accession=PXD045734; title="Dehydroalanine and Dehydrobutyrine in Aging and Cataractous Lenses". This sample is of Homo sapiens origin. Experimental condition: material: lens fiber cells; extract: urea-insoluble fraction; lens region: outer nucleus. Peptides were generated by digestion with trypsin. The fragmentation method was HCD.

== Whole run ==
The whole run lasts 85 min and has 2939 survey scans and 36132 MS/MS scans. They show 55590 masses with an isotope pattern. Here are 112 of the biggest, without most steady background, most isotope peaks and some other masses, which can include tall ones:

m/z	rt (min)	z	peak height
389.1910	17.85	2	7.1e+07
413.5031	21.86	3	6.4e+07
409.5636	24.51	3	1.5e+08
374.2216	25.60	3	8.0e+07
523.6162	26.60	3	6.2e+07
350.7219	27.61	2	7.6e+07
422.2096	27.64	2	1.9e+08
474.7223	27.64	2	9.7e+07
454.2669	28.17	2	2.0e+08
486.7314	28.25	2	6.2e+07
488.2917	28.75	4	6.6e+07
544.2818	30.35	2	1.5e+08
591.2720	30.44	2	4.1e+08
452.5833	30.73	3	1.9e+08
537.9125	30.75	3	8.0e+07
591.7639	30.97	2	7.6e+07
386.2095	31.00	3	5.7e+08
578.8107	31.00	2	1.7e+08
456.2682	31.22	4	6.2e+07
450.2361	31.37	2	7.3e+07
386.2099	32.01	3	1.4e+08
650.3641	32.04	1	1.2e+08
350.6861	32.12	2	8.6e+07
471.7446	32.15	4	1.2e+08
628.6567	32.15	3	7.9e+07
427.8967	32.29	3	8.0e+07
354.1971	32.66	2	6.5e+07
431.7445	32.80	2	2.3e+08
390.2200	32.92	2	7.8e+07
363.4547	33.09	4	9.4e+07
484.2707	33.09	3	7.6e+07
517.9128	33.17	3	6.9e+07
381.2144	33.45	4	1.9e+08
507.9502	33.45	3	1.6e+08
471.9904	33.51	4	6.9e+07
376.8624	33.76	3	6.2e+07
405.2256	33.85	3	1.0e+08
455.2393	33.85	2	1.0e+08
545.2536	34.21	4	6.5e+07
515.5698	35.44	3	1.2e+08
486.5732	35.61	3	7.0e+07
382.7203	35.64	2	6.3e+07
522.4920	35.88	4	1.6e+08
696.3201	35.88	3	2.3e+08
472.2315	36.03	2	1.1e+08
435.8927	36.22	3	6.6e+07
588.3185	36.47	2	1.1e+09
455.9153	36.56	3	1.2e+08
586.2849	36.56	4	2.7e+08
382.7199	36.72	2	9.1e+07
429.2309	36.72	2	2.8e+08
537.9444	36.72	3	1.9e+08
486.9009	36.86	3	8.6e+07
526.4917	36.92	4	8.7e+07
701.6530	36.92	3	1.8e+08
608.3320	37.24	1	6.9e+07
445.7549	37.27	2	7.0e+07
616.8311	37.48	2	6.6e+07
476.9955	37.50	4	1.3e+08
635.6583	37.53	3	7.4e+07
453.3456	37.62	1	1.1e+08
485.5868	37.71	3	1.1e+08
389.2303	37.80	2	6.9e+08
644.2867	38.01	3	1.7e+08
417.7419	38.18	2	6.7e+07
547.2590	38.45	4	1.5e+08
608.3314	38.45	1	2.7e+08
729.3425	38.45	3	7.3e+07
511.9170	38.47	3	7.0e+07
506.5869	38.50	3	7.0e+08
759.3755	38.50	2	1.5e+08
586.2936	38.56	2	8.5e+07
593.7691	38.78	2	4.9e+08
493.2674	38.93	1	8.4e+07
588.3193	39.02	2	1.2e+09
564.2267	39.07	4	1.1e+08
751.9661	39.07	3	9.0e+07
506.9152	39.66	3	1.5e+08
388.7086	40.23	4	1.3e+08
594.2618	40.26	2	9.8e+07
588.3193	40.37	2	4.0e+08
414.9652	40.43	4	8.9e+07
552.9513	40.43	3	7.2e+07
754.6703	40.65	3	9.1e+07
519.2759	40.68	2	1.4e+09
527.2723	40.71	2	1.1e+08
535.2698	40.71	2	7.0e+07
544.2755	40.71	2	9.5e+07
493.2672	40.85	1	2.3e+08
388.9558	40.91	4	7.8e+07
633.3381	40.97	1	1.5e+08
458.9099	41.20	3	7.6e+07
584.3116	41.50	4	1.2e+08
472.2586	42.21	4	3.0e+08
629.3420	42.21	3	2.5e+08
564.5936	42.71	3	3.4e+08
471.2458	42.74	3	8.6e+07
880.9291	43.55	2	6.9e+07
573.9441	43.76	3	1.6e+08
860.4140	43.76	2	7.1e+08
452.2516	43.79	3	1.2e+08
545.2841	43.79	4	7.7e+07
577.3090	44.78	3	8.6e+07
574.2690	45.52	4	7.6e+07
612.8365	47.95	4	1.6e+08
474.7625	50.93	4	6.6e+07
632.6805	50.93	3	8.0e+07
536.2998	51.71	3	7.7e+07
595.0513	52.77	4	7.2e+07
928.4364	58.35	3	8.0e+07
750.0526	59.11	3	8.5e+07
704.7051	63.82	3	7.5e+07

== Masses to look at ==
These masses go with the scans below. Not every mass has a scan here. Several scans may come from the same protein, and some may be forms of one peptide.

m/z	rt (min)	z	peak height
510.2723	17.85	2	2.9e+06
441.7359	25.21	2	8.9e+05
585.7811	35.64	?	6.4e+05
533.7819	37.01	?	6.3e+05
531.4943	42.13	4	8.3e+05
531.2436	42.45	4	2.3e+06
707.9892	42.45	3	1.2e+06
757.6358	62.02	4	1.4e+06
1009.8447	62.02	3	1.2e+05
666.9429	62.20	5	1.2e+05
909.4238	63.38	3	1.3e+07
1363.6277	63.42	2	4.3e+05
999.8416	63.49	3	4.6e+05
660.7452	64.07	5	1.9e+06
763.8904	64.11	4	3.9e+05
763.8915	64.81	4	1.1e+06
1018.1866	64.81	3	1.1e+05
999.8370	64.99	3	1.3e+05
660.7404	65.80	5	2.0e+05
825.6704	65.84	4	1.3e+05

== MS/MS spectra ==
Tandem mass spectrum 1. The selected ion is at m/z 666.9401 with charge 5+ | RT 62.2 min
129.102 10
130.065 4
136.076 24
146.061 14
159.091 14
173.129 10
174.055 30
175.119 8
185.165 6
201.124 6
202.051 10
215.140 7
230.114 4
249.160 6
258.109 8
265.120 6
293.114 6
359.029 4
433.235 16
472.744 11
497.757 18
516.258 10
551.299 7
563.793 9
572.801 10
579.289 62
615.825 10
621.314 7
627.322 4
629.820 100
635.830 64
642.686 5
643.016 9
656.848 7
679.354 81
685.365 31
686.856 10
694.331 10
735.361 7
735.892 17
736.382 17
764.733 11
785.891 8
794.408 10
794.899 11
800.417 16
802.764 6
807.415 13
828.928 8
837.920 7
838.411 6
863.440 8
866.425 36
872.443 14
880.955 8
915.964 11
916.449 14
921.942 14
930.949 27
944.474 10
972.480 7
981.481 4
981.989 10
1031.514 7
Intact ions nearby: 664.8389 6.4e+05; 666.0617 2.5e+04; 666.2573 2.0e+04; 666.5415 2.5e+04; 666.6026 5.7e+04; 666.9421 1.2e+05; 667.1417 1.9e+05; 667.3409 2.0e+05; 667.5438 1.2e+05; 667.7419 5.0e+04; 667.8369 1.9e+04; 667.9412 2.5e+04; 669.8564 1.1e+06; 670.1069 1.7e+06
Peak labels: 629.820 -> b10(2+), 679.354 -> b11(2+), 635.830 -> y10(2+), 579.289 -> y9(2+), 866.425 -> y14(2+), 685.365 -> y11(2+), 930.949 -> y15(2+), 136.076 -> imm(Y), 497.757 -> y8(2+), 735.892 -> b12(2+), 433.235 -> y7(2+), 800.417 -> b13(2+), 872.443 -> b15(2+), 159.091 -> imm(W), 921.942 -> y15-H2O(2+), 807.415 -> b6, 472.744 -> b7(2+), 694.331 -> b5, 944.474 -> b7, 572.801 -> b9(2+), 173.129 -> SL-CO internal, 516.258 -> b8(2+), 563.793 -> b9-H2O(2+), 785.891 -> y12-NH3(2+), 863.440 -> b15-H2O(2+), 828.928 -> b14(2+), 175.119 -> y1, 837.920 -> y13(2+), 735.361 -> y6-NH3, 551.299 -> y4, 1031.514 -> b8, 972.480 -> b16-H2O(2+), 265.120 -> YE-CO internal, 201.124 -> SL internal, 293.114 -> YE internal, 981.481 -> b16(2+), 627.322 -> y10-NH3(2+)
Possible peptides:
1. FRFNEIHSLNVLEGSW(+31.99)VLYELSNYRGR, high, 90%
Source protein: Gamma-crystallin D (CRYGD, P07320)

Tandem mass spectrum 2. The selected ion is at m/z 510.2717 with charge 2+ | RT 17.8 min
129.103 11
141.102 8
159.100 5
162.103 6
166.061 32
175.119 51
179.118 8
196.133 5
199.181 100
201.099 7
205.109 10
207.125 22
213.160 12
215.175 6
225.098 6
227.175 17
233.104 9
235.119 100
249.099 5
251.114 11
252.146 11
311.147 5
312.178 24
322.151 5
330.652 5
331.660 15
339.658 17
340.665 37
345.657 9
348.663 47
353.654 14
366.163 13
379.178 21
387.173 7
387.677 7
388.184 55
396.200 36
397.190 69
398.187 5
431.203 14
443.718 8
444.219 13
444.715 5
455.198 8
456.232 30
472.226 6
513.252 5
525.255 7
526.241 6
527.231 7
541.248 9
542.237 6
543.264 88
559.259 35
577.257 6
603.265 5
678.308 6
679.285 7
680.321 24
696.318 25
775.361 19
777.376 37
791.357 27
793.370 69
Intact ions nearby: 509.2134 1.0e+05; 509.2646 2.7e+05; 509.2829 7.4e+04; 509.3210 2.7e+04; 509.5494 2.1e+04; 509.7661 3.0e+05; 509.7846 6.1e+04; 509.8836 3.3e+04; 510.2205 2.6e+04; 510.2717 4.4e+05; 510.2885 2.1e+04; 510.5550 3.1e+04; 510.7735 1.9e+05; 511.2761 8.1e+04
Peak labels: 199.181 -> a2, 543.264 -> y5, 793.370 -> y7, 397.190 -> y7(2+), 388.184 -> y7-H2O(2+), 175.119 -> y1, 348.663 -> y6(2+), 456.232 -> y4, 696.318 -> y6, 312.178 -> y2, 775.361 -> y7-H2O, 339.658 -> y6-H2O(2+), 227.175 -> b2, 251.114 -> PH(+15.99) internal, 679.285 -> y6-NH3, 525.255 -> y5-H2O, 526.241 -> y5-NH3, 678.308 -> y6-H2O, 225.098 -> SH internal
Possible peptides:
1. LIPH(+15.99)SGSHR, low, 45%
2. LIPHSGSH(+15.99)R, very low, 15%
3. LIP(+15.99)HSGSHR, very low, 10%
4. something unlisted, very low, 30%
Source protein: Gamma-crystallin D (CRYGD, P07320), if the peptide is right

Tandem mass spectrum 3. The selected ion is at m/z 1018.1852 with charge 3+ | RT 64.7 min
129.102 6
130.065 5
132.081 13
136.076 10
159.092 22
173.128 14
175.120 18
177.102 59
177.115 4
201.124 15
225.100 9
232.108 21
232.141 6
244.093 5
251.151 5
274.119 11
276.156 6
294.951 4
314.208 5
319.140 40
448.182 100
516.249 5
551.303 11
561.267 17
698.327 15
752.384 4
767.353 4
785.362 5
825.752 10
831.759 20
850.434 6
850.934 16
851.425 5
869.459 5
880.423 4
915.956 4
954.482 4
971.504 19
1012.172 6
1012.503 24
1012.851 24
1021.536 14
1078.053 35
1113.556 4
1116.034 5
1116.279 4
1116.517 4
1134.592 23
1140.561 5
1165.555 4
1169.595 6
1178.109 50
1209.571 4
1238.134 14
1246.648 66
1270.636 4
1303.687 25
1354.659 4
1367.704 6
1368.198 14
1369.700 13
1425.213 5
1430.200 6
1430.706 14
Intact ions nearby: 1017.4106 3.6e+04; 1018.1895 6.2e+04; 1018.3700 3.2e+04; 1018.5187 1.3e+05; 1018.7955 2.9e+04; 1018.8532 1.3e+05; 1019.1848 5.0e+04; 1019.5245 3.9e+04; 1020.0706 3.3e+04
Peak labels: 448.182 -> b3, 1246.648 -> y21(2+), 177.102 -> a1, 1178.109 -> y20(2+), 319.140 -> b2, 1078.053 -> y18(2+), 1134.592 -> y19(2+), 159.092 -> imm(W), 971.504 -> y16(2+), 175.120 -> y1, 561.267 -> b4, 698.327 -> b5, 201.124 -> SL internal, 1368.198 -> y23(2+) 13C, 173.128 -> SL-CO internal, 1430.706 -> b24-H2O(2+), 1238.134 -> y21-NH3(2+), 274.119 -> SW internal, 551.303 -> y4, 136.076 -> imm(Y), 225.100 -> HS internal, 276.156 -> y4(2+), 850.434 -> y14(2+), 1169.595 -> y20-NH3(2+), 1012.172 -> p-H2O(3+), 1367.704 -> y23(2+), 232.141 -> y2, 251.151 -> IH internal, 244.093 -> NE internal, 785.362 -> b6, 752.384 -> y6, 767.353 -> b6-H2O, 880.423 -> b7-H2O
Possible peptides:
1. (+57.02)-FNEIHSLNVLEGSWVLYELSNYRGR, moderate, 75%
2. something unlisted, very low, 25%
Source protein: Gamma-crystallin D (CRYGD, P07320), if the peptide is right

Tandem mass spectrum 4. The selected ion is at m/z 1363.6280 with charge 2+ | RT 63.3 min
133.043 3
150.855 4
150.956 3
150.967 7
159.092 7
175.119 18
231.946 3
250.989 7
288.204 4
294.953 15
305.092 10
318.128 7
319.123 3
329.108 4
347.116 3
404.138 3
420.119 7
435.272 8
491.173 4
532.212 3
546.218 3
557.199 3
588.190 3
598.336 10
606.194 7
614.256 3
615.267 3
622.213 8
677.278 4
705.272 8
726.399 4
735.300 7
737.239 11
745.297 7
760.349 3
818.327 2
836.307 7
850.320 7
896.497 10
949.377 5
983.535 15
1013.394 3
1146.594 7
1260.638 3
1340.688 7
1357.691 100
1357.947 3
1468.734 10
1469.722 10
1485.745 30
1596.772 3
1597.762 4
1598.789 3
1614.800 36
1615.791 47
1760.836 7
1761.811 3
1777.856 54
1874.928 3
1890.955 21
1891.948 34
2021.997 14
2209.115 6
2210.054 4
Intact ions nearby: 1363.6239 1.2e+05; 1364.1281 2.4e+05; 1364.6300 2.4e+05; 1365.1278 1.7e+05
Peak labels: 1357.691 -> y11, 1777.856 -> y14, 1615.791 -> y13 13C, 1614.800 -> y13, 1891.948 -> y15 13C, 1485.745 -> y12, 1890.955 -> y15, 175.119 -> y1, 983.535 -> y8, 2021.997 -> y16, 305.092 -> SGC(+57.02) internal, 896.497 -> y7, 598.336 -> y4, 1468.734 -> y12-NH3, 435.272 -> y3, 705.272 -> b6, 318.128 -> WM internal, 159.092 -> imm(W), 1760.836 -> y14-NH3, 836.307 -> b7, 1146.594 -> y9, 420.119 -> DSGC(+57.02) internal, 949.377 -> b8, 288.204 -> y2, 726.399 -> y5, 491.173 -> SGC(+57.02)W internal, 1597.762 -> y13-NH3, 1260.638 -> y10, 1596.772 -> y13-H2O, 347.116 -> C(+57.02)W internal, 133.043 -> imm(C(cam)), 404.138 -> GC(+57.02)W internal, 319.123 -> C(+57.02)W-CO internal
Possible peptides:
1. VDSGC(+57.02)WMLYEQPNYSGLQYFLR, very high, 99%
Source protein: Gamma-crystallin D (CRYGD, P07320)

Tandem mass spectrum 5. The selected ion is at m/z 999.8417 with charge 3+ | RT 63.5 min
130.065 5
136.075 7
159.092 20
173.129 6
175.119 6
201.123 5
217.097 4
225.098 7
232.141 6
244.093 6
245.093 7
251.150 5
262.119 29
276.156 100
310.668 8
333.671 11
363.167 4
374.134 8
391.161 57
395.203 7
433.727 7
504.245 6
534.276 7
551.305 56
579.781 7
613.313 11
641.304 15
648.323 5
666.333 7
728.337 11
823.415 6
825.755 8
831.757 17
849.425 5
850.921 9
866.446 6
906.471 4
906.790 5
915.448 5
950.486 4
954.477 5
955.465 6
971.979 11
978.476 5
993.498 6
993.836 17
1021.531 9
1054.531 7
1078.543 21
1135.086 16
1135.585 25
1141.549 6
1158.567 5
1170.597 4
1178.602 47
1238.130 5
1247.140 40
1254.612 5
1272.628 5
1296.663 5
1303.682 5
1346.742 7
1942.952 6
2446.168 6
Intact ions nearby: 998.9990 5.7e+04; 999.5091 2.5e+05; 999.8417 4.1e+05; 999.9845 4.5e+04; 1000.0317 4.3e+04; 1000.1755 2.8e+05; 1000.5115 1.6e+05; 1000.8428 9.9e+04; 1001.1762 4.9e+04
Peak labels: 276.156 -> y4(2+), 391.161 -> b3, 551.305 -> y4, 1178.602 -> y20(2+), 1247.140 -> y21(2+), 262.119 -> b2, 1135.585 -> y19(2+) 13C, 1078.543 -> y18(2+), 159.092 -> imm(W), 993.836 -> p-NH3(3+), 1135.086 -> y19(2+), 641.304 -> b5, 333.671 -> y5(2+), 613.313 -> a5, 728.337 -> b6, 971.979 -> y16(2+), 850.921 -> y14(2+), 374.134 -> b3-NH3, 666.333 -> y5, 1054.531 -> b9, 225.098 -> HS internal, 433.727 -> y7(2+), 245.093 -> b2-NH3, 579.781 -> y9(2+), 136.075 -> imm(Y), 534.276 -> y4-NH3, 1942.952 -> y16, 244.093 -> NE internal, 955.465 -> b8, 173.129 -> SL-CO internal, 232.141 -> y2, 866.446 -> y7, 175.119 -> y1, 993.498 -> p-H2O(3+), 504.245 -> b4, 823.415 -> b7-H2O, 1303.682 -> y22(2+), 1238.130 -> y21-H2O(2+), 201.123 -> SL internal, 915.448 -> y15(2+), 251.150 -> IH internal, 1296.663 -> b11, 1254.612 -> y10-NH3, 849.425 -> y7-NH3, 363.167 -> a3
Possible peptides:
1. FNEIHSLNVLEGSWVLYELSN(+0.98)YRGR as its M+1 isotope, high, 90%
Source protein: Gamma-crystallin D (CRYGD, P07320)

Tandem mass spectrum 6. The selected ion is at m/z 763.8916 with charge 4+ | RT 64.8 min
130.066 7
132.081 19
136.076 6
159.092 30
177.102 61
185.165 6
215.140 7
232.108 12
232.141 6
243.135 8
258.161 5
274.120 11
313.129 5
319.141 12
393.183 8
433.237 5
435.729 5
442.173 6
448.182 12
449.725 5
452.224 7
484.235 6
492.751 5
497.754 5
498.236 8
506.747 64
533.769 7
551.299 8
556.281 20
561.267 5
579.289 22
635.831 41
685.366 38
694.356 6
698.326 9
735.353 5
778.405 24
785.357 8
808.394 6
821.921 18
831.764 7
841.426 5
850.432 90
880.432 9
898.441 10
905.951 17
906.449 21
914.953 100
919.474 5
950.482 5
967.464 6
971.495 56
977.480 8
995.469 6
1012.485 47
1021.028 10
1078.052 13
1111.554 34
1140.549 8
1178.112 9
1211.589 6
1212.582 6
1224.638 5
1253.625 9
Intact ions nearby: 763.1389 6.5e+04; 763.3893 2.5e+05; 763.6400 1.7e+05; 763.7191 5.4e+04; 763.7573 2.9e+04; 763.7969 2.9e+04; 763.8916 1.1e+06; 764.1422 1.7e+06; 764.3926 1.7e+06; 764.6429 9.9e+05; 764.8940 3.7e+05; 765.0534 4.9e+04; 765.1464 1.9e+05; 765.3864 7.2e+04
Relative to scan 1, the neutral mass is about 278.13 Da lighter. Shared peaks include scan 1's y7(2+), y8(2+), y9(2+), y10(2+) and y11(2+).
Peak labels: 914.953 -> y15(2+), 850.432 -> y14(2+), 506.747 -> b8(2+), 177.102 -> a1, 971.495 -> y16(2+), 1012.485 -> b8, 635.831 -> y10(2+), 685.366 -> y11(2+), 1111.554 -> b9, 159.092 -> imm(W), 778.405 -> y12(2+), 579.289 -> y9(2+), 906.449 -> y15-H2O(2+) 13C, 556.281 -> b9(2+), 821.921 -> y13(2+), 905.951 -> y15-H2O(2+), 1078.052 -> y18(2+), 448.182 -> b3, 319.141 -> b2, 274.120 -> SW internal, 898.441 -> b7, 1021.028 -> y17(2+), 1178.112 -> y20(2+), 698.326 -> b5, 880.432 -> b7-H2O, 1253.625 -> y10-NH3, 785.357 -> b6, 1140.549 -> y9-NH3, 498.236 -> b8-NH3(2+), 977.480 -> y8-NH3, 243.135 -> EI internal, 393.183 -> b6(2+), 215.140 -> EI-CO internal, 452.224 -> HSLN internal, 136.076 -> imm(Y), 232.141 -> y2, 433.237 -> y7(2+), 561.267 -> b4, 1224.638 -> b10, 497.754 -> y8(2+), 841.426 -> y14-H2O(2+), 449.725 -> b7(2+), 735.353 -> y6-NH3
Possible peptides:
1. (+57.02)-FNEIHSLNVLEGSWVLYELSNYRGR, moderate, 65%
2. something unlisted, very low, 35%
Source protein: Gamma-crystallin D (CRYGD, P07320), if the peptide is right

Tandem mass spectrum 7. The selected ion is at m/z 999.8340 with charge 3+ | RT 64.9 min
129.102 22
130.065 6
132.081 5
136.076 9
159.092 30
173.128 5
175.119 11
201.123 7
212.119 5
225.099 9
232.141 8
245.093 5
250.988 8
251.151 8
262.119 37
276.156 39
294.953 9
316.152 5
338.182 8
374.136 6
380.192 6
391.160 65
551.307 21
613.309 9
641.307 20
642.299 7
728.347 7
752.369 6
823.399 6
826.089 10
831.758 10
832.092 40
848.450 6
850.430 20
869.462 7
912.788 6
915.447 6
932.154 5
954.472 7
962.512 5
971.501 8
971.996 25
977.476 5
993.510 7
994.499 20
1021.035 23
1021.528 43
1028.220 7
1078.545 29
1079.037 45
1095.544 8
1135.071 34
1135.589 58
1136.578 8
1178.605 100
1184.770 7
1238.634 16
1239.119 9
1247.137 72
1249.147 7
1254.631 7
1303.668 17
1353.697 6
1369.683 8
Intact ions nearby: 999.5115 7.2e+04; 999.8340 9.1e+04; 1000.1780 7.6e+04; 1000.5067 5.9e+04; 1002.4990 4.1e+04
Peak labels: 1178.605 -> y20(2+), 1247.137 -> y21(2+), 391.160 -> b3, 1079.037 -> y18(2+) 13C, 1021.528 -> y17(2+) 13C, 276.156 -> y4(2+), 262.119 -> b2, 1135.071 -> y19(2+), 159.092 -> imm(W), 1078.545 -> y18(2+), 971.996 -> y16(2+) 13C, 1021.035 -> y17(2+), 551.307 -> y4, 641.307 -> b5, 994.499 -> y8, 850.430 -> y14(2+), 1303.668 -> y22(2+), 1238.634 -> y21-NH3(2+), 175.119 -> y1, 136.076 -> imm(Y), 225.099 -> HS internal, 613.309 -> a5, 251.151 -> IH internal, 232.141 -> y2, 338.182 -> IHS internal, 971.501 -> y16(2+), 728.347 -> b6, 201.123 -> SL internal, 993.510 -> p-H2O(3+), 374.136 -> b3-NH3, 848.450 -> y7-NH3, 752.369 -> y6, 380.192 -> EIH internal, 823.399 -> b7-H2O, 245.093 -> b2-NH3, 977.476 -> y8-NH3, 316.152 -> SLN(+0.98) internal, 173.128 -> SL-CO internal
Possible peptides:
1. FNEIHSLN(+0.98)VLEGSWVLYELSNYRGR as its M+1 isotope, high, 90%
Source protein: Gamma-crystallin D (CRYGD, P07320)

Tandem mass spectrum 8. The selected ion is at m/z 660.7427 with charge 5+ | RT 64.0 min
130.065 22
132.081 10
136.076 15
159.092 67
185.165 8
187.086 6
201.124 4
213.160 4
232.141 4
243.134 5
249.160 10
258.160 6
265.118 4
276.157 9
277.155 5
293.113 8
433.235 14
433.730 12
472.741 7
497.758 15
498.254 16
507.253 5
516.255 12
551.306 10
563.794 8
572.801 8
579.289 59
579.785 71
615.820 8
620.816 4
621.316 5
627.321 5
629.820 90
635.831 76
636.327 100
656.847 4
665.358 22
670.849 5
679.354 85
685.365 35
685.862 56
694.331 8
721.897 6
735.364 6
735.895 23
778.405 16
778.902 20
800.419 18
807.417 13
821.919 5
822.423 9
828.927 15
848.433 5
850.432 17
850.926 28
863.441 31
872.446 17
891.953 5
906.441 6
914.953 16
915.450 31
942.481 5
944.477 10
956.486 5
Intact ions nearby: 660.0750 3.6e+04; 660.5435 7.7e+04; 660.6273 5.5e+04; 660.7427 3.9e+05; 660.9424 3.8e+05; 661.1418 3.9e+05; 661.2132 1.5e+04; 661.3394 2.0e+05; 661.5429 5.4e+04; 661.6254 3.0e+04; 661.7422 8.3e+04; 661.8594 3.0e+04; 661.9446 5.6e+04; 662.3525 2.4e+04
Peak labels: 636.327 -> y10(2+) 13C, 629.820 -> b10(2+), 679.354 -> b11(2+), 635.831 -> y10(2+), 579.785 -> y9(2+) 13C, 159.092 -> imm(W), 579.289 -> y9(2+), 685.862 -> y11(2+) 13C, 685.365 -> y11(2+), 863.441 -> b15-H2O(2+), 915.450 -> y15(2+) 13C, 850.926 -> y14(2+) 13C, 735.895 -> b12(2+), 778.902 -> y12(2+) 13C, 800.419 -> b13(2+), 850.432 -> y14(2+), 872.446 -> b15(2+), 778.405 -> y12(2+), 914.953 -> y15(2+), 828.927 -> b14(2+), 497.758 -> y8(2+), 136.076 -> imm(Y), 433.235 -> y7(2+), 807.417 -> b6, 516.255 -> b8(2+), 944.477 -> b7, 551.306 -> y4, 249.160 -> LY-CO internal, 822.423 -> y13(2+) 13C, 276.157 -> y4(2+), 572.801 -> b9(2+), 185.165 -> VL-CO internal, 694.331 -> b5, 563.794 -> b9-H2O(2+), 293.113 -> YE internal, 472.741 -> b7(2+), 906.441 -> y15-NH3(2+), 821.919 -> y13(2+), 848.433 -> y7-NH3, 627.321 -> y10-NH3(2+), 243.134 -> EI internal, 507.253 -> b8-H2O(2+), 956.486 -> b16-H2O(2+), 621.316 -> b10-H2O(2+) 13C, 277.155 -> LY internal, 620.816 -> b10-H2O(2+), 265.118 -> YE-CO internal, 201.124 -> SL internal, 213.160 -> VL internal, 232.141 -> y2
Possible peptides:
1. FRFNEIHSLNVLEGSWVLYELSNYRGR as its M+1 isotope, moderate, 80%
2. FRFNEIHSLNVLEGSWVLYELSN(+0.98)YRGR, very low, 5%
Source protein: Gamma-crystallin D (CRYGD, P07320)

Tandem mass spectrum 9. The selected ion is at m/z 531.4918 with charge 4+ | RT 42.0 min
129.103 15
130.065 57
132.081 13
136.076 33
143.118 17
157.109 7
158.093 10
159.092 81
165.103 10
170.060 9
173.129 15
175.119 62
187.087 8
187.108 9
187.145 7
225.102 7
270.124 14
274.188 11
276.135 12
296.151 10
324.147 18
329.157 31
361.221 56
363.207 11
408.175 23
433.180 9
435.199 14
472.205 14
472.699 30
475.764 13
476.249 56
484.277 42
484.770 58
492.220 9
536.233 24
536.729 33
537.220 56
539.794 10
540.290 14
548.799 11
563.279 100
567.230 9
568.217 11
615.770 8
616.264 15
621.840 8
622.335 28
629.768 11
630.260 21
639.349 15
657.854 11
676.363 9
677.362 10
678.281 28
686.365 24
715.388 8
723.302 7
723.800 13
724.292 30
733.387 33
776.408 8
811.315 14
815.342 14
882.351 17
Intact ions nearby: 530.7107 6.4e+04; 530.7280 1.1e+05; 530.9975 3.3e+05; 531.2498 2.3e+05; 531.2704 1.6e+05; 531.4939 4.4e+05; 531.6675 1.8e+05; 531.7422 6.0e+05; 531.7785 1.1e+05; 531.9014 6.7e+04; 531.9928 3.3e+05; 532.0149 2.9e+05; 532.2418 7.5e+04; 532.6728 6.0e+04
Peak labels: 563.279 -> y5, 159.092 -> imm(W), 175.119 -> y1, 361.221 -> y3, 476.249 -> y4, 136.076 -> imm(Y), 536.729 -> b9(2+), 733.387 -> y7, 329.157 -> b3, 678.281 -> b6, 408.175 -> b7(2+), 815.342 -> b7, 472.205 -> b8(2+), 723.800 -> b12(2+), 629.768 -> b10(2+), 274.188 -> y2, 677.362 -> y6 13C, 158.093 -> y1-NH3, 676.363 -> y6, 492.220 -> b4, 187.108 -> SV internal, 157.109 -> y1-H2O
Possible peptides:
1. RGDYADHQQ(+0.98)WMGLSDSVR as its M+1 isotope, low, 50%
2. RGDYADHQ(+0.98)QWMGLSDSVR as its M+1 isotope, very low, 35%
3. RGDYADHQ(+0.98)Q(+0.98)WMGLSDSVR, very low, 5%
Source protein: Gamma-crystallin D (CRYGD, P07320)

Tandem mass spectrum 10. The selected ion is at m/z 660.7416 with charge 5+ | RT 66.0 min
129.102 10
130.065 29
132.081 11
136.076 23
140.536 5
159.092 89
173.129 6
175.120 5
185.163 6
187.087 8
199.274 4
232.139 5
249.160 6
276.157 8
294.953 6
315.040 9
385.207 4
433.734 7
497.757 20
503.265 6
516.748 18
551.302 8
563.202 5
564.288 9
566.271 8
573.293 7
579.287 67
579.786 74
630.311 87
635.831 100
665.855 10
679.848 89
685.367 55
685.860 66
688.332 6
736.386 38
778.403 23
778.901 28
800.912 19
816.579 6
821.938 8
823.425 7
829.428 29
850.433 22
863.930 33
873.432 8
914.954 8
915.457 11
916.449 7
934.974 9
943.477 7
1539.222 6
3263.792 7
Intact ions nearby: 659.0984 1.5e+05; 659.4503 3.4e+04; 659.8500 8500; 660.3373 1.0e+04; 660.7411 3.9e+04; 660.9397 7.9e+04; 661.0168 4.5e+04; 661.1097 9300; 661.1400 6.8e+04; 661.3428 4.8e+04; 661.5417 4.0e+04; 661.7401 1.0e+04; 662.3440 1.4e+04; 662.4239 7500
Relative to scan 1, this peptide measures about 30.99 Da lighter. Recurring here: that scan's y1, y4, y8(2+), y9(2+), y10(2+) and y11(2+).
Peak labels: 635.831 -> y10(2+), 679.848 -> b11(2+), 159.092 -> imm(W), 630.311 -> b10(2+), 579.786 -> y9(2+) 13C, 579.287 -> y9(2+), 685.367 -> y11(2+), 736.386 -> b12(2+), 863.930 -> b15-H2O(2+), 829.428 -> b14(2+), 778.901 -> y12(2+) 13C, 778.403 -> y12(2+), 136.076 -> imm(Y), 850.433 -> y14(2+), 497.757 -> y8(2+), 800.912 -> b13(2+), 516.748 -> b8(2+), 915.457 -> y15(2+) 13C, 564.288 -> b9-H2O(2+), 276.157 -> y4(2+), 914.954 -> y15(2+), 551.302 -> y4, 566.271 -> b4, 573.293 -> b9(2+), 175.120 -> y1, 232.139 -> y2
Possible peptides:
1. FRFN(+0.98)EIHSLNVLEGSWVLYELSNYRGR, high, 95%
Source protein: Gamma-crystallin D (CRYGD, P07320)

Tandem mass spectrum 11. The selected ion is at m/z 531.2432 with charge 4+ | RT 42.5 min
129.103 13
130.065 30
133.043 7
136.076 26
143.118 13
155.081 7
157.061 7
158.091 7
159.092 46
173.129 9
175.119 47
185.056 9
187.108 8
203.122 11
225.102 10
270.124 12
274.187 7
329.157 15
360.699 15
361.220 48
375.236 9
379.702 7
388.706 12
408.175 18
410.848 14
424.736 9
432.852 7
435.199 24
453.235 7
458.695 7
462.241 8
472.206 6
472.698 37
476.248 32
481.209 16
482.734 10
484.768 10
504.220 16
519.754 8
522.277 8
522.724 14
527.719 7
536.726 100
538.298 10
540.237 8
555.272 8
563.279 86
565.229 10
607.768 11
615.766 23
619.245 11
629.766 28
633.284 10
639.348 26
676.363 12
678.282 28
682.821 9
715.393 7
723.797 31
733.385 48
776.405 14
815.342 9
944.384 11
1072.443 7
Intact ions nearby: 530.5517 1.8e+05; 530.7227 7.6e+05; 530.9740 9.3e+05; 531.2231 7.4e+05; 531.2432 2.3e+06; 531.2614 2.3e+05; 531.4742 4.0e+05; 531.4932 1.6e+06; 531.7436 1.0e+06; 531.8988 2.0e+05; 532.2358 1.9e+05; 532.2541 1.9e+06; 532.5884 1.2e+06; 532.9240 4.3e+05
Peak labels: 536.726 -> b9(2+), 563.279 -> y5, 361.220 -> y3, 733.385 -> y7, 175.119 -> y1, 159.092 -> imm(W), 472.698 -> b8(2+), 476.248 -> y4, 723.797 -> b12(2+), 629.766 -> b10(2+), 678.282 -> b6, 136.076 -> imm(Y), 408.175 -> b7(2+), 329.157 -> b3, 676.363 -> y6, 944.384 -> b8, 815.342 -> b7, 187.108 -> SV internal, 158.091 -> y1-NH3, 274.187 -> y2, 527.719 -> b9-H2O(2+), 1072.443 -> b9
Possible peptides:
1. RGDYADHQ(+0.98)QWMGLSDSVR, high, 85%
2. RGDYADHQQ(+0.98)WMGLSDSVR, very low, 15%
Source protein: Gamma-crystallin D (CRYGD, P07320)

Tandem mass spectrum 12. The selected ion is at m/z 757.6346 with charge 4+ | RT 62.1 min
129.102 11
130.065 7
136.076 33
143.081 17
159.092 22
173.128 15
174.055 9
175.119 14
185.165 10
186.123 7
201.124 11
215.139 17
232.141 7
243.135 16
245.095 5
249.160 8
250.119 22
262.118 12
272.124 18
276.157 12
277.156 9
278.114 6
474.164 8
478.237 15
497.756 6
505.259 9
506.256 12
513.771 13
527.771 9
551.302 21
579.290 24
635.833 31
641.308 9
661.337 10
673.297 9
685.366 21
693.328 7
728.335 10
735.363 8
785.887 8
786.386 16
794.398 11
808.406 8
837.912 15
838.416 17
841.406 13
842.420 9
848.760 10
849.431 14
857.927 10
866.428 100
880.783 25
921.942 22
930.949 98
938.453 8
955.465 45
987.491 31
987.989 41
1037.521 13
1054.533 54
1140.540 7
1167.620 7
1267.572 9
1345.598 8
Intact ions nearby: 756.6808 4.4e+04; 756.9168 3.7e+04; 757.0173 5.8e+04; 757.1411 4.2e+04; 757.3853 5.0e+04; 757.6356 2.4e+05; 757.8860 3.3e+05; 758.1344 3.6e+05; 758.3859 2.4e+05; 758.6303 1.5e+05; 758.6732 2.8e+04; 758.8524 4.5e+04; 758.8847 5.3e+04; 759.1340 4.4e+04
Relative to scan 1, the neutral mass is about 303.15 Da lighter. Recurring here: that scan's y4, y8(2+), y9(2+), y10(2+), y11(2+), y13(2+), y14(2+) and y15(2+). Shifted by that mass, divided by the ion's charge: that scan's b7 to 641.308 (b5 here), b10(2+) to 478.237 (b8(2+) here), b11(2+) to 527.771 (b9(2+) here).
Peak labels: 866.428 -> y14(2+), 930.949 -> y15(2+), 1054.533 -> b9, 955.465 -> b8, 987.989 -> y16(2+) 13C, 136.076 -> imm(Y), 635.833 -> y10(2+), 987.491 -> y16(2+), 579.290 -> y9(2+), 921.942 -> y15-H2O(2+), 250.119 -> NY-CO internal, 159.092 -> imm(W), 685.366 -> y11(2+), 551.302 -> y4, 215.139 -> EI-CO internal, 838.416 -> y13(2+) 13C, 243.135 -> EI internal, 478.237 -> b8(2+), 173.128 -> SL-CO internal, 837.912 -> y13(2+), 175.119 -> y1, 262.118 -> b2, 276.157 -> y4(2+), 794.398 -> y12(2+), 201.124 -> SL internal, 728.335 -> b6, 527.771 -> b9(2+), 641.308 -> b5, 277.156 -> LY internal, 735.363 -> y6-NH3, 785.887 -> y12-NH3(2+), 249.160 -> LY-CO internal, 232.141 -> y2, 1140.540 -> y9-NH3, 1167.620 -> b10, 497.756 -> y8(2+), 278.114 -> NY internal, 245.095 -> b2-NH3
Possible peptides:
1. FNEIHSLNVLEGSW(+31.99)VLYELSNYRGR, high, 90%
Source protein: Gamma-crystallin D (CRYGD, P07320)

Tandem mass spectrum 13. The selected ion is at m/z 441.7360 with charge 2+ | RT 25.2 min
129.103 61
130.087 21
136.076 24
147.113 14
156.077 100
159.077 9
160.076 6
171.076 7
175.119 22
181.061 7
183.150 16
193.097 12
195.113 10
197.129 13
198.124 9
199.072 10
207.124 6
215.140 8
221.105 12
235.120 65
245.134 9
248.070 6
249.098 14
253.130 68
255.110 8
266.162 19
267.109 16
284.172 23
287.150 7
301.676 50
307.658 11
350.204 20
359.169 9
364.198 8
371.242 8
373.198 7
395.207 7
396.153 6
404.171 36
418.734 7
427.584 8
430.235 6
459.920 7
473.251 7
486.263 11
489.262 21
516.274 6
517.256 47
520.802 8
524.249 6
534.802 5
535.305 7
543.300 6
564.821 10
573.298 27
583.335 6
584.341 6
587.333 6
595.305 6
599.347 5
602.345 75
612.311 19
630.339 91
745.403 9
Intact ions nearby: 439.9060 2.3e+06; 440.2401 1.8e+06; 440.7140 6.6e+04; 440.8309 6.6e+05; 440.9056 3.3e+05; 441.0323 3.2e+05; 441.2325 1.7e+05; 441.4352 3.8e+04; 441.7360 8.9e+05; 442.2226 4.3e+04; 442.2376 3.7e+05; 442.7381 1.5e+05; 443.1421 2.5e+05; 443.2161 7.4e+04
Peak labels: 156.077 -> y1, 630.339 -> b5, 602.345 -> a5, 253.130 -> y2, 235.120 -> y2-H2O, 517.256 -> b4, 404.171 -> b3, 489.262 -> a4, 364.198 -> b6(2+), 248.070 -> b2
Possible peptides:
1. SC(+57.02)RLIPH, high, 85%
2. SC(+57.02)RIIPH, very low, 10%
Source protein: Gamma-crystallin D (CRYGD, P07320) (or a close relative)

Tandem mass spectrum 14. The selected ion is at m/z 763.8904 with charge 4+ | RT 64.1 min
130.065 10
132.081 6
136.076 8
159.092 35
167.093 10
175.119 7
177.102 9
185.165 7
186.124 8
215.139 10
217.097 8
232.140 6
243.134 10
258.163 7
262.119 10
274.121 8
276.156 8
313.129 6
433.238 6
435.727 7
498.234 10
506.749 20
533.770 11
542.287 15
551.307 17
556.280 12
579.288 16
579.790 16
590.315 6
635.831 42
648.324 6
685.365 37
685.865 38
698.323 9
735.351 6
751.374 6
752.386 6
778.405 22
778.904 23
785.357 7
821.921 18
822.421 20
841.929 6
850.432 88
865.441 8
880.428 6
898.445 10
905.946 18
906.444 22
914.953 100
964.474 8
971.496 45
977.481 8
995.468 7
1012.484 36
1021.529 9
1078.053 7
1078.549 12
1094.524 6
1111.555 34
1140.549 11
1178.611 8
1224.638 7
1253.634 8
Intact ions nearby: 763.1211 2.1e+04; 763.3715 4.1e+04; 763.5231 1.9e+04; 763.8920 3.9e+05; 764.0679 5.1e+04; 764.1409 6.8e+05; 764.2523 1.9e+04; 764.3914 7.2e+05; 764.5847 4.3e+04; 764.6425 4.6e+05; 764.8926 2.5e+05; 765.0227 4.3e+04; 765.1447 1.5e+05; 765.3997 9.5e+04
Peak labels: 914.953 -> y15(2+), 850.432 -> y14(2+), 971.496 -> y16(2+), 635.831 -> y10(2+), 685.865 -> y11(2+) 13C, 685.365 -> y11(2+), 1012.484 -> b8, 159.092 -> imm(W), 1111.555 -> b9, 778.904 -> y12(2+) 13C, 906.444 -> y15-NH3(2+), 778.405 -> y12(2+), 506.749 -> b8(2+), 822.421 -> y13(2+) 13C, 905.946 -> y15-H2O(2+), 821.921 -> y13(2+), 551.307 -> y4, 579.790 -> y9(2+) 13C, 579.288 -> y9(2+), 1078.549 -> y18(2+) 13C, 556.280 -> b9(2+), 1140.549 -> y9-NH3, 498.234 -> b8-NH3(2+), 262.119 -> b2, 243.134 -> EI internal, 898.445 -> b7, 215.139 -> EI-CO internal, 698.323 -> b5, 136.076 -> imm(Y), 1253.634 -> y10-NH3, 977.481 -> y8-NH3, 276.156 -> y4(2+), 274.121 -> SW internal, 1078.053 -> y18(2+), 175.119 -> y1, 785.357 -> b6, 995.468 -> b8-NH3, 1224.638 -> b10, 232.140 -> y2, 735.351 -> y6-NH3, 880.428 -> b7-H2O, 648.324 -> y5-NH3, 433.238 -> y7(2+), 752.386 -> y6
Possible peptides:
1. FNEIH(+57.02)SLNVLEGSWVLYELSNYRGR, low, 45%
2. FNE(+57.02)IHSLNVLEGSWVLYELSNYRGR, very low, 20%
3. (+57.02)-FNEIHSLNVLEGSWVLYELSNYRGR, very low, 5%
4. something unlisted, very low, 30%
Source protein: Gamma-crystallin D (CRYGD, P07320), if the peptide is right

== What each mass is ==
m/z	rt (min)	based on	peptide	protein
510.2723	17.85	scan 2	LIPH(+15.99)SGSHR (only a guess)	CRYGD, if the peptide is right
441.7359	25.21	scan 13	SC(+57.02)RLIPH	CRYGD (or a close relative)
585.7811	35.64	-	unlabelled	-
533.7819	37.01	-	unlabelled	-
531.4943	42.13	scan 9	RGDYADHQQ(+0.98)WMGLSDSVR as its M+1 isotope (uncertain)	CRYGD
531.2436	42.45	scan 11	RGDYADHQ(+0.98)QWMGLSDSVR (site uncertain)	CRYGD
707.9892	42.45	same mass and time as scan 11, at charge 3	RGDYADHQ(+0.98)QWMGLSDSVR (site uncertain)	CRYGD
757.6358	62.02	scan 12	FNEIHSLNVLEGSW(+31.99)VLYELSNYRGR	CRYGD
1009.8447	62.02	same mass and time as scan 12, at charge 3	FNEIHSLNVLEGSW(+31.99)VLYELSNYRGR	CRYGD
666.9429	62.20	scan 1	FRFNEIHSLNVLEGSW(+31.99)VLYELSNYRGR	CRYGD
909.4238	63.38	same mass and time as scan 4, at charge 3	VDSGC(+57.02)WMLYEQPNYSGLQYFLR	CRYGD
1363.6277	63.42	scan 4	VDSGC(+57.02)WMLYEQPNYSGLQYFLR	CRYGD
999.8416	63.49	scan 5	FNEIHSLNVLEGSWVLYELSN(+0.98)YRGR as its M+1 isotope	CRYGD
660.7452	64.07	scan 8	FRFNEIHSLNVLEGSWVLYELSNYRGR as its M+1 isotope (uncertain)	CRYGD
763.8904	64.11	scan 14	FNEIH(+57.02)SLNVLEGSWVLYELSNYRGR (only a guess)	CRYGD, if the peptide is right
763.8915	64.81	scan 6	(+57.02)-FNEIHSLNVLEGSWVLYELSNYRGR (uncertain)	CRYGD, if the peptide is right
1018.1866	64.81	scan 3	(+57.02)-FNEIHSLNVLEGSWVLYELSNYRGR (uncertain)	CRYGD, if the peptide is right
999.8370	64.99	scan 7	FNEIHSLN(+0.98)VLEGSWVLYELSNYRGR as its M+1 isotope	CRYGD
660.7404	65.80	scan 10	FRFN(+0.98)EIHSLNVLEGSWVLYELSNYRGR	CRYGD
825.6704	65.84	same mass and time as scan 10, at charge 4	FRFN(+0.98)EIHSLNVLEGSWVLYELSNYRGR	CRYGD

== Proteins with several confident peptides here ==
- Scans 1, 4, 5, 7, 8, 9, 10, 11, 12 and 13: 5 peptides of Gamma-crystallin D (CRYGD, P07320). These scans cover residues 38-84 and 116-142 of its 174 residues. 1 of the peptides could also come from a close relative. Scans 2, 3, 6 and 14 may belong here too.